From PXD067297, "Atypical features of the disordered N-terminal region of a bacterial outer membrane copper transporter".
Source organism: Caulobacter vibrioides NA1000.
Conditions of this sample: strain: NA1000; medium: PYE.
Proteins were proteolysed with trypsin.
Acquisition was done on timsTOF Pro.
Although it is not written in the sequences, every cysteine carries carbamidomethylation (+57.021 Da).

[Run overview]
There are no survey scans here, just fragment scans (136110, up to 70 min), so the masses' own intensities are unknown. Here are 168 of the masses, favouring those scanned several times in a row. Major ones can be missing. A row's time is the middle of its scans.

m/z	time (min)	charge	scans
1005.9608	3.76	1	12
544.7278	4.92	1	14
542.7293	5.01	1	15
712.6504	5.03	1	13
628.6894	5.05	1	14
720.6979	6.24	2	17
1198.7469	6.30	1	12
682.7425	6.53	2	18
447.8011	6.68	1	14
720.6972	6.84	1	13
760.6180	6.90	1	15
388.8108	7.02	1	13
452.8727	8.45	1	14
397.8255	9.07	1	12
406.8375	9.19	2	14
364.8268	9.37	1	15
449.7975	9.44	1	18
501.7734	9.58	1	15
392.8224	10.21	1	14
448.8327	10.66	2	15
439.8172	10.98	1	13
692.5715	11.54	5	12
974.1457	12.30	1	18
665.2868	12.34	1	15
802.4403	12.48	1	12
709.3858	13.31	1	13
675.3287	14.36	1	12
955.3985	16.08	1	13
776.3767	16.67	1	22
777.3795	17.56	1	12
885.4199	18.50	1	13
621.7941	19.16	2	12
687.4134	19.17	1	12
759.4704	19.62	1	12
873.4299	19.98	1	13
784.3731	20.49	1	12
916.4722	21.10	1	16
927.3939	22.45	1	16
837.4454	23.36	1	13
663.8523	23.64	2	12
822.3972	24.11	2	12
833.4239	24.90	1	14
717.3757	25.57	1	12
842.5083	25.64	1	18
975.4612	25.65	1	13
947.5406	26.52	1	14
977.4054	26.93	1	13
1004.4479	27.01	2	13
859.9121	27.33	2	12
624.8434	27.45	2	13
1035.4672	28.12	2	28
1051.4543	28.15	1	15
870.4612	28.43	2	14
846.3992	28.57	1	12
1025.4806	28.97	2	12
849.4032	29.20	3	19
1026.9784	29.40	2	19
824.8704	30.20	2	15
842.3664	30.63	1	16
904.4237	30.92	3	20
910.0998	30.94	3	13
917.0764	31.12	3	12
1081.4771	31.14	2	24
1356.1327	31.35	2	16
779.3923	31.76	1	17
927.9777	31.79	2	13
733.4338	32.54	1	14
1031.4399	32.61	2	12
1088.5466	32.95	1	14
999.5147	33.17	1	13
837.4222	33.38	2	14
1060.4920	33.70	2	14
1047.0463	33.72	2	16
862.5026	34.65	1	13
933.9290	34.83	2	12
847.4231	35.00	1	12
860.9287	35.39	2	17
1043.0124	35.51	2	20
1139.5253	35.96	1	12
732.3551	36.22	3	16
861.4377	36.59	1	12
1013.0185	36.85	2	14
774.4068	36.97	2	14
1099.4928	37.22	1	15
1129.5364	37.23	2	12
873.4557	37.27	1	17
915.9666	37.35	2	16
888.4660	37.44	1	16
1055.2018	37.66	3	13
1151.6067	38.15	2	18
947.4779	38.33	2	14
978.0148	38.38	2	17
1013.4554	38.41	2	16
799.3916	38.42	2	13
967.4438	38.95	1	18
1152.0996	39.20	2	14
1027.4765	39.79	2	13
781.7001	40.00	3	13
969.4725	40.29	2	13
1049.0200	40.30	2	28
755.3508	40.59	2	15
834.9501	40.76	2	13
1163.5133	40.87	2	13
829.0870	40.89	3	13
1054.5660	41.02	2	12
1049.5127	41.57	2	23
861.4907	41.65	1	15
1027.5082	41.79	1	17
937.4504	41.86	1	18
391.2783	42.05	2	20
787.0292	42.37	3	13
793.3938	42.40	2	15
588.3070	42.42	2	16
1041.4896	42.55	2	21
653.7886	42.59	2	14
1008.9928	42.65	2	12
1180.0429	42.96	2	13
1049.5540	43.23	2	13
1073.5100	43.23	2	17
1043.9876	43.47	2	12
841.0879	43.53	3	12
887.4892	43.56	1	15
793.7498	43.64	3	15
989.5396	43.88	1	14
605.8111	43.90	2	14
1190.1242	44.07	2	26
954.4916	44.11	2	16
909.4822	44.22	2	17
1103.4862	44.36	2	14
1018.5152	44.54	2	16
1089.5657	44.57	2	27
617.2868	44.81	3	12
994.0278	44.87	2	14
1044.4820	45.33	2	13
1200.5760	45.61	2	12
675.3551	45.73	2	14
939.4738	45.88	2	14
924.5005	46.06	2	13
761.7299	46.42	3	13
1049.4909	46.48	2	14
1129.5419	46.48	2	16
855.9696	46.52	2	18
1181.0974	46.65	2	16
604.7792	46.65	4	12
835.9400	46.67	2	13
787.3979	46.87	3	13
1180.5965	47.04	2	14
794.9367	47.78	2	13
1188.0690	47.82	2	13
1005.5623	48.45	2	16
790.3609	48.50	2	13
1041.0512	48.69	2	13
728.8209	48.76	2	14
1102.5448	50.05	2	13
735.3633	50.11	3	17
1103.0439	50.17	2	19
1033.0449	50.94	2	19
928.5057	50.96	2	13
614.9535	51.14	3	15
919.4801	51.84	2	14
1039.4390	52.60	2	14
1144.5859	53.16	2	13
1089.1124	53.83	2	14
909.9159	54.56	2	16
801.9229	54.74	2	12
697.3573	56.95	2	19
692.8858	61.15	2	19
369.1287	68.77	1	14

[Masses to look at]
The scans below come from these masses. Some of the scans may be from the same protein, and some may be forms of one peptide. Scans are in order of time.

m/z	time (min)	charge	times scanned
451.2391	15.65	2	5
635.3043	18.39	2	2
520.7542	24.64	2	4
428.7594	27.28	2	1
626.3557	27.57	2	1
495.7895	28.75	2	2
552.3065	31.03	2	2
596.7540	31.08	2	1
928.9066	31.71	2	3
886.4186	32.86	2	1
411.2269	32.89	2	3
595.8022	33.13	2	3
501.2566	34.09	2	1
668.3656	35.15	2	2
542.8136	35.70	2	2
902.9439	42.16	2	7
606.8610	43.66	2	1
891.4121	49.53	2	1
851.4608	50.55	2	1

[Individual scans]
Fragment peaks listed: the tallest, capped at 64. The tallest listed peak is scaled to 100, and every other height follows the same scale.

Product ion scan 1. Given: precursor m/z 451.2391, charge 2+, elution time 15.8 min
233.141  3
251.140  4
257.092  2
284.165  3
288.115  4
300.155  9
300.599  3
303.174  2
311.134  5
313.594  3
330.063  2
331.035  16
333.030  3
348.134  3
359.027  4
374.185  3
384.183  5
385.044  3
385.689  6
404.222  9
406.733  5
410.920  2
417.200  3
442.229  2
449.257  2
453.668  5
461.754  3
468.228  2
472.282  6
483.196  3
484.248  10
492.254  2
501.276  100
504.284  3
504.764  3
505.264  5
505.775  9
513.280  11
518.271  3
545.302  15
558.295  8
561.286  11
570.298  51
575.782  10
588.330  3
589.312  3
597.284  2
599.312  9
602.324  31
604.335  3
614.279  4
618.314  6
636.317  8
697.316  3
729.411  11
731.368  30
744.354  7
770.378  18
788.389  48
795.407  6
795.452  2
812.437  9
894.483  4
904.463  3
Candidate: LGETPTAGR
Chance of being right: 99%
Competing matches: nothing close
Fragment ions:
251.140 y5++
300.155 b3+
303.174 y3+
385.689 y8-H2O++
404.222 y4+
442.229 prec-H2O++
484.248 y5-NH3+
501.276 y5+
602.324 y6+
731.368 y7+
770.378 y8-H2O+
788.389 y8+

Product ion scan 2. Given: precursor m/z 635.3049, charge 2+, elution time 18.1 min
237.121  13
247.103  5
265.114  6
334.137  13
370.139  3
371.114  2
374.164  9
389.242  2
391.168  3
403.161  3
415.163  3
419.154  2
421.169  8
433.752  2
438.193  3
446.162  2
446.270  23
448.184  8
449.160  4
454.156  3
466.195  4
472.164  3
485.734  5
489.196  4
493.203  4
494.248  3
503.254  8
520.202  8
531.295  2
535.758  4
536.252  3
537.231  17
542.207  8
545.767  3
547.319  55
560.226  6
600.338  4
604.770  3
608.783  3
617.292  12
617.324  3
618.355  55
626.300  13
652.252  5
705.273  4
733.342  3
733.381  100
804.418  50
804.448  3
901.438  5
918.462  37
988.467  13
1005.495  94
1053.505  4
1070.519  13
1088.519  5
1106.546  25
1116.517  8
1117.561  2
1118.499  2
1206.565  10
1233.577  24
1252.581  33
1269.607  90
Candidate: YTSNADATGTLR
Chance of being right: 99%
Competing matches: nothing close
Fragment ions:
237.121 a2+
247.103 b2-H2O+
265.114 b2+
334.137 b3-H2O+
374.164 int TSNA
446.270 y4+
448.184 b4-H2O+
449.160 b4-NH3+
466.195 b4+
494.248 y10-H2O++
503.254 y10++
520.202 b5-NH3+
537.231 b5+
547.319 y5+
600.338 y6-H2O+
618.355 y6+
626.300 prec-H2O++
652.252 b6+
705.273 b7-H2O+
733.381 y7+
804.418 y8+
901.438 y9-NH3+
918.462 y9+
988.467 y10-NH3+
1005.495 y10+
1088.519 y11-H2O+
1106.546 y11+
1269.607 prec+

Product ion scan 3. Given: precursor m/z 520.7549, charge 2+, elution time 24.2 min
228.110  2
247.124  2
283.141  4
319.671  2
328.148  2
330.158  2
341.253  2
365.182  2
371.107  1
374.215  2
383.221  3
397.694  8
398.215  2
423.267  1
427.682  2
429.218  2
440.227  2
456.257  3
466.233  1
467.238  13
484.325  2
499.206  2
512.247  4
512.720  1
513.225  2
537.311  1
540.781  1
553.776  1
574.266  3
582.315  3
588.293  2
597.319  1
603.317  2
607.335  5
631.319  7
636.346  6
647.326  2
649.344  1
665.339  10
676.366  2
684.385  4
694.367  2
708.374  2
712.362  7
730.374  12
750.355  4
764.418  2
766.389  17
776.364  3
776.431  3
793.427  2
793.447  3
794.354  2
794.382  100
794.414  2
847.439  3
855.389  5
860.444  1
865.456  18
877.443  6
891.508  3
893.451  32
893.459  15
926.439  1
Candidate: YFRPTEVE
Chance of being right: 99%
Competing matches: nothing close
Fragment ions:
247.124 y2+
283.141 a2+
328.148 int PTE
397.694 b6++
467.238 b3+
512.247 prec-NH3++
574.266 y5+
647.326 b5-H2O+
665.339 b5+
712.362 y6-H2O+
730.374 y6+
766.389 a6+
776.364 b6-H2O+
794.382 b6+
865.456 a7+
877.443 y7+
893.451 b7+

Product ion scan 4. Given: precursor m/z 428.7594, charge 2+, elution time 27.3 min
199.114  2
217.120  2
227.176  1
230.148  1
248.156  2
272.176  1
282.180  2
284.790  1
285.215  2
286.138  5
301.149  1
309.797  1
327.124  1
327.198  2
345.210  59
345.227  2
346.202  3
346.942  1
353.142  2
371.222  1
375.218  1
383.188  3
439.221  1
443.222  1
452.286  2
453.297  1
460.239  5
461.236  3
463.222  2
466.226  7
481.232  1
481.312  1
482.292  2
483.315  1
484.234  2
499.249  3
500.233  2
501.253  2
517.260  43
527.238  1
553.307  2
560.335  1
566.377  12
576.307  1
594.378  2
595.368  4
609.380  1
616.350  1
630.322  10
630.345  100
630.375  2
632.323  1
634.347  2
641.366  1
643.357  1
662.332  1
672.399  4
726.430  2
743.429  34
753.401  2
Candidate: LLIGDPTK
Chance of being right: 99%
Competing matches: nothing close
Fragment ions:
227.176 b2+
230.148 y2-H2O+
286.138 int IGD
327.198 y3-H2O+
345.210 y3+
460.239 y4+
499.249 y5-H2O+
500.233 y5-NH3+
517.260 y5+
630.345 y6+
743.429 y7+

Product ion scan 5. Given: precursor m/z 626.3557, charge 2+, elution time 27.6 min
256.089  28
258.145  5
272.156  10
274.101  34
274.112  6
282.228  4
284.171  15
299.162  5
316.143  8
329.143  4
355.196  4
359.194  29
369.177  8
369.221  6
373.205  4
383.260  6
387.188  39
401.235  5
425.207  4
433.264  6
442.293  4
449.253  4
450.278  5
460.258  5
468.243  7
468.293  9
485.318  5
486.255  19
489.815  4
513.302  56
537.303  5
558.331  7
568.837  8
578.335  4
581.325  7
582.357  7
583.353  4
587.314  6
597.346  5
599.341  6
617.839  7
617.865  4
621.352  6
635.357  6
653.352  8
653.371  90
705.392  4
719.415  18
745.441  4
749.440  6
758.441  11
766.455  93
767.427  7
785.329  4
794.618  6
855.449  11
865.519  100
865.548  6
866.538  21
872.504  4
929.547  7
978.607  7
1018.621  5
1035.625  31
Candidate: DTGIVLGQAIHK
Chance of being right: 99%
Competing matches: nothing close
Fragment ions:
256.089 b3-H2O+
274.101 b3+
284.171 y2+
359.194 a4+
369.177 b4-H2O+
387.188 b4+
433.264 y8++
450.278 y4-H2O+
468.243 b5-H2O+
468.293 y4+
486.255 b5+
489.815 y9++
568.837 y11++
581.325 b6-H2O+
599.341 b6+
617.839 prec-NH3++
653.371 y6+
749.440 y7-NH3+
766.455 y7+
855.449 b9+
865.519 y8+
978.607 y9+
1035.625 y10+

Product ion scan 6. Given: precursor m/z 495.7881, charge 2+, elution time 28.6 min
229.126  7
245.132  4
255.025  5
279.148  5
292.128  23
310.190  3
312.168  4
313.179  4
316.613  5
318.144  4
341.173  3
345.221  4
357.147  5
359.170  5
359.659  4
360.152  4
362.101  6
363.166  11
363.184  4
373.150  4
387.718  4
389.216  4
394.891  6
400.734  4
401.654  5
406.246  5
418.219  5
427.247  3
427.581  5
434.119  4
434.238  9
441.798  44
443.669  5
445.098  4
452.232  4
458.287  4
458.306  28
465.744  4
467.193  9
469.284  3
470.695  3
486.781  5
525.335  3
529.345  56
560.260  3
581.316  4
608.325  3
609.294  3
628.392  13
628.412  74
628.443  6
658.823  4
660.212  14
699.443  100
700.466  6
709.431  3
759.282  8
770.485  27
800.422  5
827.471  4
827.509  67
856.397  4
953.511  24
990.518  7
Candidate: YGAAVALVAR
Chance of being right: 99%
Competing matches: nothing close
Fragment ions:
229.126 y2-NH3+
292.128 b3+
345.221 y3+
363.166 b4+
458.306 y4+
486.781 prec-H2O++
529.345 y5+
628.412 y6+
699.443 y7+
770.485 y8+
827.509 y9+

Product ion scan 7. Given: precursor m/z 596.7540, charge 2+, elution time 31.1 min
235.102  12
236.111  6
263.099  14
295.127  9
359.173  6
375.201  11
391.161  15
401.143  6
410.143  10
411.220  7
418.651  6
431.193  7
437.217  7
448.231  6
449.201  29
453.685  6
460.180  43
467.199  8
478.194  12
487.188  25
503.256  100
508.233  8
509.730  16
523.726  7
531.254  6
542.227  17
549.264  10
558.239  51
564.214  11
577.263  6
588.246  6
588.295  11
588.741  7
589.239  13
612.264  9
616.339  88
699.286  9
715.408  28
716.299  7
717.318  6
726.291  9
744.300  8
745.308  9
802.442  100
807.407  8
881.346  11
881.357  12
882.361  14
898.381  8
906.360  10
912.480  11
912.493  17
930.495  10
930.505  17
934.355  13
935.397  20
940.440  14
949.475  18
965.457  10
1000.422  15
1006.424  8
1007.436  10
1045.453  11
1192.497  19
Candidate: WAADHYPGFE
Chance of being right: 90%
Competing matches: nothing close
Fragment ions:
295.127 y2+
431.193 y4-H2O+
449.201 y4+
588.246 prec-NH3++
612.264 y5+
726.291 b6-H2O+
744.300 b6+
898.381 b8+
1006.424 y9+
1045.453 b9+
1192.497 prec+

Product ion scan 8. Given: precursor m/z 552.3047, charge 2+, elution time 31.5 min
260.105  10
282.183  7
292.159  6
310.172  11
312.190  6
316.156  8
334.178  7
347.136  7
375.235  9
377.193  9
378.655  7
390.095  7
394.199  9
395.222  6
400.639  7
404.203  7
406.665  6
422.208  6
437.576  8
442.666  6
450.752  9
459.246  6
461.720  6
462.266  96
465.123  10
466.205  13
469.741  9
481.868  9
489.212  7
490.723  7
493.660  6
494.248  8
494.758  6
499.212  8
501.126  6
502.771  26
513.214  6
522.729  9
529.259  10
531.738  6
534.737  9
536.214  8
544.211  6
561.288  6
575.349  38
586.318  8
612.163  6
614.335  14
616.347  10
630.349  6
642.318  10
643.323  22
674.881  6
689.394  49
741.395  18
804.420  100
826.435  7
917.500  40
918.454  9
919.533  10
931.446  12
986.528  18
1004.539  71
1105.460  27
Candidate: VSLDNISSIR
Chance of being right: 99%
Competing matches: nothing close
Fragment ions:
282.183 b3-H2O+
375.235 y3+
394.199 y7-NH3++
462.266 y4+
502.771 y9++
529.259 b5+
575.349 y5+
689.394 y6+
804.420 y7+
917.500 y8+
986.528 y9-H2O+
1004.539 y9+

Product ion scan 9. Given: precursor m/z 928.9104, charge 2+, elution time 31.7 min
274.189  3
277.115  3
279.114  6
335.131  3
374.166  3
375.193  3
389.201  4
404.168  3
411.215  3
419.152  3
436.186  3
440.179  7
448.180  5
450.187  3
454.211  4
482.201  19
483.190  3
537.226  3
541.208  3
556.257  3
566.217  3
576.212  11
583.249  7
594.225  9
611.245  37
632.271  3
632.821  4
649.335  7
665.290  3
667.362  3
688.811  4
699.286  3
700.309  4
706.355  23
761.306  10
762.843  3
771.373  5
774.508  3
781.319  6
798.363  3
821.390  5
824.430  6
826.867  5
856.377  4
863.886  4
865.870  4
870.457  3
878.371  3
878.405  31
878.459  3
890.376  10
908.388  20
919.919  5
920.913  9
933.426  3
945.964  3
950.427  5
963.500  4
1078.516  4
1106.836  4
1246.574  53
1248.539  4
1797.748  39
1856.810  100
Candidate: GNYFEPAEAGDGPYDVR
Chance of being right: 99%
Competing matches: nothing close
Fragment ions:
274.189 y2+
335.131 b3+
454.211 a4+
482.201 b4+
583.249 a5+
594.225 b5-NH3+
611.245 b5+
649.335 y5+
706.355 y6+
821.390 y7+
878.405 y8+
890.376 b8-H2O+
908.388 b8+
919.919 prec-H2O++
1246.574 y12+
1856.810 prec+

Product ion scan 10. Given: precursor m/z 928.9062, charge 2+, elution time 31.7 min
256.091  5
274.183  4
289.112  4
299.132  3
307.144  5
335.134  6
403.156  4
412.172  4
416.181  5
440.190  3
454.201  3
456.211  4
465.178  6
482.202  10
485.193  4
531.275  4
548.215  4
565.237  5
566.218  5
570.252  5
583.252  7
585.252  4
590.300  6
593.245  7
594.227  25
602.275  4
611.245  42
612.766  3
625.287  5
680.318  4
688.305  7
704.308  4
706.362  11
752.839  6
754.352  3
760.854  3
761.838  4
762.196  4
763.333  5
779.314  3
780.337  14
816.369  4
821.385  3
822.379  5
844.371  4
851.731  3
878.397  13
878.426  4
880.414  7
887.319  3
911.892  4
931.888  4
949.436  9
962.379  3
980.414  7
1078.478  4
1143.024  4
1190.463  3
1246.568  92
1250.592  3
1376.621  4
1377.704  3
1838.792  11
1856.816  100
The same precursor as scan 9 and at about the same time. Shared peaks include that scan's b3+, b4+, b5+, y2+, y7+, y8+ and y12+.
Candidate: GNYFEPAEAGDGPYDVR
Chance of being right: 98%
Competing matches: nothing close
Fragment ions:
274.183 y2+
335.134 b3+
465.178 b4-NH3+
482.202 b4+
583.252 a5+
611.245 b5+
688.305 y13++
752.839 y14-H2O++
761.838 y14++
821.385 y7+
878.397 y8+
949.436 y9+
962.379 b9-NH3+
1078.478 y10+
1190.463 b12-H2O+
1246.568 y12+
1856.816 prec+

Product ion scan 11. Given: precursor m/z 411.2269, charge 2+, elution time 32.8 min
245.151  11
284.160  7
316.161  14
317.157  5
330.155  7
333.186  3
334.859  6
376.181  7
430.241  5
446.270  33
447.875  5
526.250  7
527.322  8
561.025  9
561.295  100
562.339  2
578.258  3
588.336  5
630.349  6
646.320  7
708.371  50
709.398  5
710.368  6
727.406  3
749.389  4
Candidate: LFDLTGR
Chance of being right: 80%
Competing matches: nothing close
Fragment ions:
316.161 y3-NH3+
333.186 y3+
376.181 b3+
446.270 y4+
561.295 y5+
708.371 y6+

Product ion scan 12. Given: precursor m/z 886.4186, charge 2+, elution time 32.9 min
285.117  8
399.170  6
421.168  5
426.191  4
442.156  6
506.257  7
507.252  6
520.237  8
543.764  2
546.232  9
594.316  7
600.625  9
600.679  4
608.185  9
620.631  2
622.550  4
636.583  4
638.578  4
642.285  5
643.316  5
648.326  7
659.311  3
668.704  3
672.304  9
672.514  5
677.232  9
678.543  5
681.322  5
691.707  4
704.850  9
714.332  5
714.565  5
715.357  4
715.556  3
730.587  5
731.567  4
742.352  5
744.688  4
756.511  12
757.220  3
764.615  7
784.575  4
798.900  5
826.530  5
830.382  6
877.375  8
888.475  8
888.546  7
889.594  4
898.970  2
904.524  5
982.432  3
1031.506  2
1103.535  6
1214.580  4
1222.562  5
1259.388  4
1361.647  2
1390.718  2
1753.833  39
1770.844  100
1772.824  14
Candidate: EAYGIHASNGILFNHE
Chance of being right: 80%
Competing matches: nothing close
Fragment ions:
285.117 y2+
399.170 y3+
421.168 b4+
546.232 y4+
642.285 y5-NH3+
659.311 y5+
704.850 y13++
742.352 b7+
982.432 b10-H2O+

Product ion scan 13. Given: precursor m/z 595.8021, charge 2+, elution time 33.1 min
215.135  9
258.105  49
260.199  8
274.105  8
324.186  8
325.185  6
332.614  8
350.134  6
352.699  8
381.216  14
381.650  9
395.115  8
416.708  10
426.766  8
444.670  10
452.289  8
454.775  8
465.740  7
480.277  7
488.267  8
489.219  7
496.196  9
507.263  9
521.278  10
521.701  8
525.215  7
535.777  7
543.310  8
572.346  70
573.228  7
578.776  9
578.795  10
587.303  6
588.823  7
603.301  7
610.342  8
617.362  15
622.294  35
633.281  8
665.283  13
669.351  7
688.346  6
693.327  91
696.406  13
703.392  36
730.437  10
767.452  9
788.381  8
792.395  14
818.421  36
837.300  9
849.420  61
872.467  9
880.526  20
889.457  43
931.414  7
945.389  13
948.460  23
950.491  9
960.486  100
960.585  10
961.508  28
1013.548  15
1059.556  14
Candidate: MVAADMINVAR
Chance of being right: 99%
Competing matches: nothing close
Fragment ions:
521.278 y10-H2O++
572.346 y5+
587.303 prec-NH3++
703.392 y6+
818.421 y7+
889.457 y8+
960.486 y9+
1059.556 y10+

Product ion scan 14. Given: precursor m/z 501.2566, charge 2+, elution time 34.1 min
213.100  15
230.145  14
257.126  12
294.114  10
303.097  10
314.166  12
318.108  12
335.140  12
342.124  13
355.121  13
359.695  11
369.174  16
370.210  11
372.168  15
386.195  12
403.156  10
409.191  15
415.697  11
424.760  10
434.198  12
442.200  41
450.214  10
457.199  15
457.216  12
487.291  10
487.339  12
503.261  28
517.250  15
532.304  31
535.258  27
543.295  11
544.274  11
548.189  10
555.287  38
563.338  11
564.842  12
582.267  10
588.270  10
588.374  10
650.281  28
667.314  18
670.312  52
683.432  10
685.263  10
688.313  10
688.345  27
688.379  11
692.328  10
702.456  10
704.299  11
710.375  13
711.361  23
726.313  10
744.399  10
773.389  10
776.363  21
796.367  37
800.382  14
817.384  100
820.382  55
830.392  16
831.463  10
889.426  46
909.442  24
Candidate: LAFDIASAGH
Chance of being right: 99%
Competing matches: nothing close
Fragment ions:
213.100 y2+
409.191 y8++
442.200 y5+
555.287 y6+
670.312 y7+
817.384 y8+

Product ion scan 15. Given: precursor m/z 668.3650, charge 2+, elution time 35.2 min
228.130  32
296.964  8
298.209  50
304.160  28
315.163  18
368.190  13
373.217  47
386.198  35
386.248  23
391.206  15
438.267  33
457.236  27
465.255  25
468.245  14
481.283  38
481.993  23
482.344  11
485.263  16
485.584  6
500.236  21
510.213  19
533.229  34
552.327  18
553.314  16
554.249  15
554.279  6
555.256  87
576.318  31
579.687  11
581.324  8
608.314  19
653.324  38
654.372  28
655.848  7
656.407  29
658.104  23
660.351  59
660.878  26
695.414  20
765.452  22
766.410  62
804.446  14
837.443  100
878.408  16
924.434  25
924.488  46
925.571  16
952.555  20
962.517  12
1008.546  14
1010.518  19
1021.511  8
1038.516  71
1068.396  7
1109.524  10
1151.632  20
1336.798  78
Candidate: AIINSALVSYER
Chance of being right: 99%
Competing matches: nothing close
Fragment ions:
298.209 b3+
304.160 y2+
315.163 int INS
481.283 b5-H2O+
554.249 y4+
653.324 y5+
765.452 b8-NH3+
766.410 y6+
837.443 y7+
924.488 y8+
1021.511 y9-NH3+
1038.516 y9+

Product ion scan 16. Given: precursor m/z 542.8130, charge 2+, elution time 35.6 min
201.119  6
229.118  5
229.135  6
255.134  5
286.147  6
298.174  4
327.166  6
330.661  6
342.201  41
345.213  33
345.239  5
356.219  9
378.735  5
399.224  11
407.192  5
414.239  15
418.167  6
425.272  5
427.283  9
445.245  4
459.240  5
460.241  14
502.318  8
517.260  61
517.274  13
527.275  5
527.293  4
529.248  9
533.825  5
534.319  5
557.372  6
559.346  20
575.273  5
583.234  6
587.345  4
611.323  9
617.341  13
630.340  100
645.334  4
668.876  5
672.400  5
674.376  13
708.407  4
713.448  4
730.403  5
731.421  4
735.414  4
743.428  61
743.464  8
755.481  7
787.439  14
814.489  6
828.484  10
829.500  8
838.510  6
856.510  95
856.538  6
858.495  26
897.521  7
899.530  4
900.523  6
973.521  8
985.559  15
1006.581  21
Against scan 4, this peptide measures about 228.11 Da heavier. The peaks in common include that scan's y3+, y4+, y5+, y6+ and y7+.
Candidate: VELLIGDPTK
Chance of being right: 99%
Competing matches: nothing close
Fragment ions:
229.118 b2+
342.201 b3+
345.213 y3+
356.219 int ELL
399.224 int LIGD
460.241 y4+
517.260 y5+
630.340 y6+
743.428 y7+
838.510 y8-H2O+
856.510 y8+
985.559 y9+

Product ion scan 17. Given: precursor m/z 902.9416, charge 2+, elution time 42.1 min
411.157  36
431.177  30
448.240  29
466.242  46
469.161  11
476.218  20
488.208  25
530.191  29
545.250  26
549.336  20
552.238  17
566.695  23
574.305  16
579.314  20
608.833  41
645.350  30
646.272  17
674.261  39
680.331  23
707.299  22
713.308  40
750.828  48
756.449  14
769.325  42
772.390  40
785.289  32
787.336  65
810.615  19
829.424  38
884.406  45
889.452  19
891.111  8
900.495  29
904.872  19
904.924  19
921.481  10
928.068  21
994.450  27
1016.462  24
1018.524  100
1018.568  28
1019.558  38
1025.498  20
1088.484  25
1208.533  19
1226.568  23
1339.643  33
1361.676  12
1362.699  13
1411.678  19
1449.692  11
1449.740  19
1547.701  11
Candidate: GADLSDDLPDQVIAGYR
Chance of being right: 60%
Competing matches: nothing close
Fragment ions:
431.177 int DLSD
466.242 y4+
579.314 y5+
646.272 a7+
674.261 b7+
769.325 b8-H2O+
772.390 y14-H2O++
787.336 b8+
884.406 b9+
921.481 y8+
1018.524 y9+
1208.533 b12-H2O+
1226.568 b12+
1339.643 b13+
1361.676 y12+
1449.692 b15-H2O+

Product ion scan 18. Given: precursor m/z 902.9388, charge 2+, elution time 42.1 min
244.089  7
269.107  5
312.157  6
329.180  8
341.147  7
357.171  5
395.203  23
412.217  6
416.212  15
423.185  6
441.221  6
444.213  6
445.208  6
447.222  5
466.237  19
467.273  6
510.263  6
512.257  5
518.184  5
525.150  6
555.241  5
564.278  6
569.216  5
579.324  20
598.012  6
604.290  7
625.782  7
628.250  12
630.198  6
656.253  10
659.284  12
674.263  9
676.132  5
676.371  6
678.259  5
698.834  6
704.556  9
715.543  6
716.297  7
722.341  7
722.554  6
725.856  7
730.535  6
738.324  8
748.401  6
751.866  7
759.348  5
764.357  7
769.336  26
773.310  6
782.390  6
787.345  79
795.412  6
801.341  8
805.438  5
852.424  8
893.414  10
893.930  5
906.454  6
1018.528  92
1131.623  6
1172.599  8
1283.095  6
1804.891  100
Candidate: GADLSDDLPDQVIAGYR
Chance of being right: 99%
Competing matches: nothing close
Fragment ions:
244.089 b3+
329.180 a4+
341.147 int PDQ
357.171 b4+
395.203 y3+
416.212 a5+
444.213 b5+
466.237 y4+
579.324 y5+
656.253 b7-H2O+
674.263 b7+
759.348 a8+
769.336 b8-H2O+
787.345 b8+
893.930 prec-H2O++
1018.528 y9+
1131.623 y10+

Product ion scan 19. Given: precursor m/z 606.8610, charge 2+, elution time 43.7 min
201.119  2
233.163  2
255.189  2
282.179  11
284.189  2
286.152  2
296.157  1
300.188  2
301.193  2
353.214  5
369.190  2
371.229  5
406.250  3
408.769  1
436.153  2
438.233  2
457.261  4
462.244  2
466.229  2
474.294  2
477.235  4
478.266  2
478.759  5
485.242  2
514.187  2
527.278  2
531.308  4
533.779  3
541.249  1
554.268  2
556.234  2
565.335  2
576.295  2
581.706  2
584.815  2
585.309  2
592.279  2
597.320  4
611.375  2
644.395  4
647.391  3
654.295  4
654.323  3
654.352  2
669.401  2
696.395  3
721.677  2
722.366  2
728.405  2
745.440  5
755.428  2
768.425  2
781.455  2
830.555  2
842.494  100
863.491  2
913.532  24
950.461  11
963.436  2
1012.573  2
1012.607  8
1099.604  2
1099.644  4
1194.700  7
Candidate: LSVAPTIGDLVK
Chance of being right: 99%
Competing matches: nothing close
Fragment ions:
282.179 b3-H2O+
300.188 b3+
353.214 b4-H2O+
371.229 b4+
457.261 y4-NH3+
474.294 y4+
531.308 y5+
597.320 int PTIGDL
644.395 y6+
728.405 y7-NH3+
745.440 y7+
842.494 y8+
913.532 y9+
1012.607 y10+
1099.644 y11+

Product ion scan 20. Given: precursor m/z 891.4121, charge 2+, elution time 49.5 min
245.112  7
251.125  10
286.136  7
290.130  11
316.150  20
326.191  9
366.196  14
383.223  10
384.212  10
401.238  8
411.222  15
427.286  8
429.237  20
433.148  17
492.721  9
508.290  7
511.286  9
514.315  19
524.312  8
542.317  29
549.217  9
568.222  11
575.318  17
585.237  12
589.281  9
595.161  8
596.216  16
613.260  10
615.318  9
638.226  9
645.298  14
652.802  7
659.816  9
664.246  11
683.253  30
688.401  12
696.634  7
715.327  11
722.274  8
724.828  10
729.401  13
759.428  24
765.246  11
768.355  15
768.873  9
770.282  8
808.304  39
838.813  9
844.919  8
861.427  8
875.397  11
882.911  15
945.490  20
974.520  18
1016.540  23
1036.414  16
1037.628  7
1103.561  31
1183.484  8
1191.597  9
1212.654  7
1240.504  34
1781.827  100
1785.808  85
Candidate: IDSLLGFDLSGDGSDDR
Chance of being right: 99%
Competing matches: nothing close
Fragment ions:
316.150 b3+
401.238 a4+
411.222 b4-H2O+
429.237 b4+
524.312 b5-H2O+
542.317 b5+
549.217 y5+
664.246 y6+
724.828 y14-H2O++
768.355 y15-H2O++
808.304 y8+
861.427 b8+
882.911 prec-NH3++
974.520 b9+
1036.414 y10+
1183.484 y11+
1240.504 y12+

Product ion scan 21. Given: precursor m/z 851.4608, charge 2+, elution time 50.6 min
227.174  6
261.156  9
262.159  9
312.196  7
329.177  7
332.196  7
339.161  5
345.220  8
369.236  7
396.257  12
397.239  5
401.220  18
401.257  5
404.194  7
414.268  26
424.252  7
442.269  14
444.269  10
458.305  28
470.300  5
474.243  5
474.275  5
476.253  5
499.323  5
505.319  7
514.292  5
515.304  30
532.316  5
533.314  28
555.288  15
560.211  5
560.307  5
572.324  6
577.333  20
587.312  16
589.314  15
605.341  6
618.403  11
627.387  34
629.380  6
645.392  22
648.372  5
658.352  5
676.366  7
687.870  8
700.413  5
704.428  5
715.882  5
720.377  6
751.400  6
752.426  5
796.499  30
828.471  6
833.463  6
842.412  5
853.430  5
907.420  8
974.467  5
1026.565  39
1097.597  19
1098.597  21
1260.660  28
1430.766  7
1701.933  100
Candidate: SLAGLYADDPQLLLGR
Chance of being right: 99%
Competing matches: nothing close
Fragment ions:
329.177 b4+
345.220 y3+
414.268 a5+
424.252 b5-H2O+
442.269 b5+
458.305 y4+
577.333 a6+
587.312 b6-H2O+
605.341 b6+
648.372 a7+
658.352 b7-H2O+
676.366 b7+
715.882 y13++
751.400 y14++
796.499 y7+
1026.565 y9+
1097.597 y10+
1098.597 y10+ 13C
1260.660 y11+
1430.766 y13+

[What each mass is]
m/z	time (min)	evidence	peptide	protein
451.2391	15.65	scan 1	LGETPTAGR	Integral membrane protein (A0A0H3C5M9)
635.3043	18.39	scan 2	YTSNADATGTLR	gmd
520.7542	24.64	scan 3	YFRPTEVE	gmd
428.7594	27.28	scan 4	LLIGDPTK	gmd
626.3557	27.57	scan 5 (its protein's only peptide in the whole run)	DTGIVLGQAIHK	hisB (rests on one peptide)
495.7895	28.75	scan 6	YGAAVALVAR	D-xylose 1-dehydrogenase (A0A0H3C943)
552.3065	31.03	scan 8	VSLDNISSIR	fliM
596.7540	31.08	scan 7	WAADHYPGFE	Integral membrane protein (A0A0H3C5M9)
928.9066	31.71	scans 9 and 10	GNYFEPAEAGDGPYDVR	CCNA_02430
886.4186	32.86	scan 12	EAYGIHASNGILFNHE (uncertain)	gmd, if the peptide is right
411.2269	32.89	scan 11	LFDLTGR (uncertain)	D-xylose 1-dehydrogenase (A0A0H3C943), if the peptide is right
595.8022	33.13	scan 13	MVAADMINVAR	gmd
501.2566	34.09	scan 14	LAFDIASAGH	CCNA_02430
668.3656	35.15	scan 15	AIINSALVSYER	fliM
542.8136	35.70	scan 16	VELLIGDPTK	gmd
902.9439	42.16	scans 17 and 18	GADLSDDLPDQVIAGYR	CC_0261
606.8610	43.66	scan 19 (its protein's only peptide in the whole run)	LSVAPTIGDLVK	PerM-family permease (A0A0H3C5X4) (rests on one peptide)
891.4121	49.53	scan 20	IDSLLGFDLSGDGSDDR	fliM
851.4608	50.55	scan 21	SLAGLYADDPQLLLGR	Integral membrane protein (A0A0H3C5M9)

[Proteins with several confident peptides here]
- Scans 1, 7 and 21: 3 peptides of Integral membrane protein (CCNA_00516, A0A0H3C5M9). These scans cover residues 118-133, 153-161 and 188-197 of its 249 residues.
- Scans 2, 3, 4, 13 and 16: 5 peptides of GDP-mannose 4,6-dehydratase (gmd, A0A0H3C5Y5). These scans cover residues 106-117, 306-321 and 341-351 of its 358 residues. Scan 12 may belong here too.
- Scans 8, 15 and 20: 3 peptides of Flagellar motor switch protein FliM (fliM, B8GXB5). These scans cover residues 57-73, 78-89 and 118-127 of its 374 residues.
- Scans 9, 10 and 14: 2 peptides of UPF0262 protein CCNA_02430 (CCNA_02430, B8GZA6). These scans cover residues 42-58 and 66-75 of its 159 residues.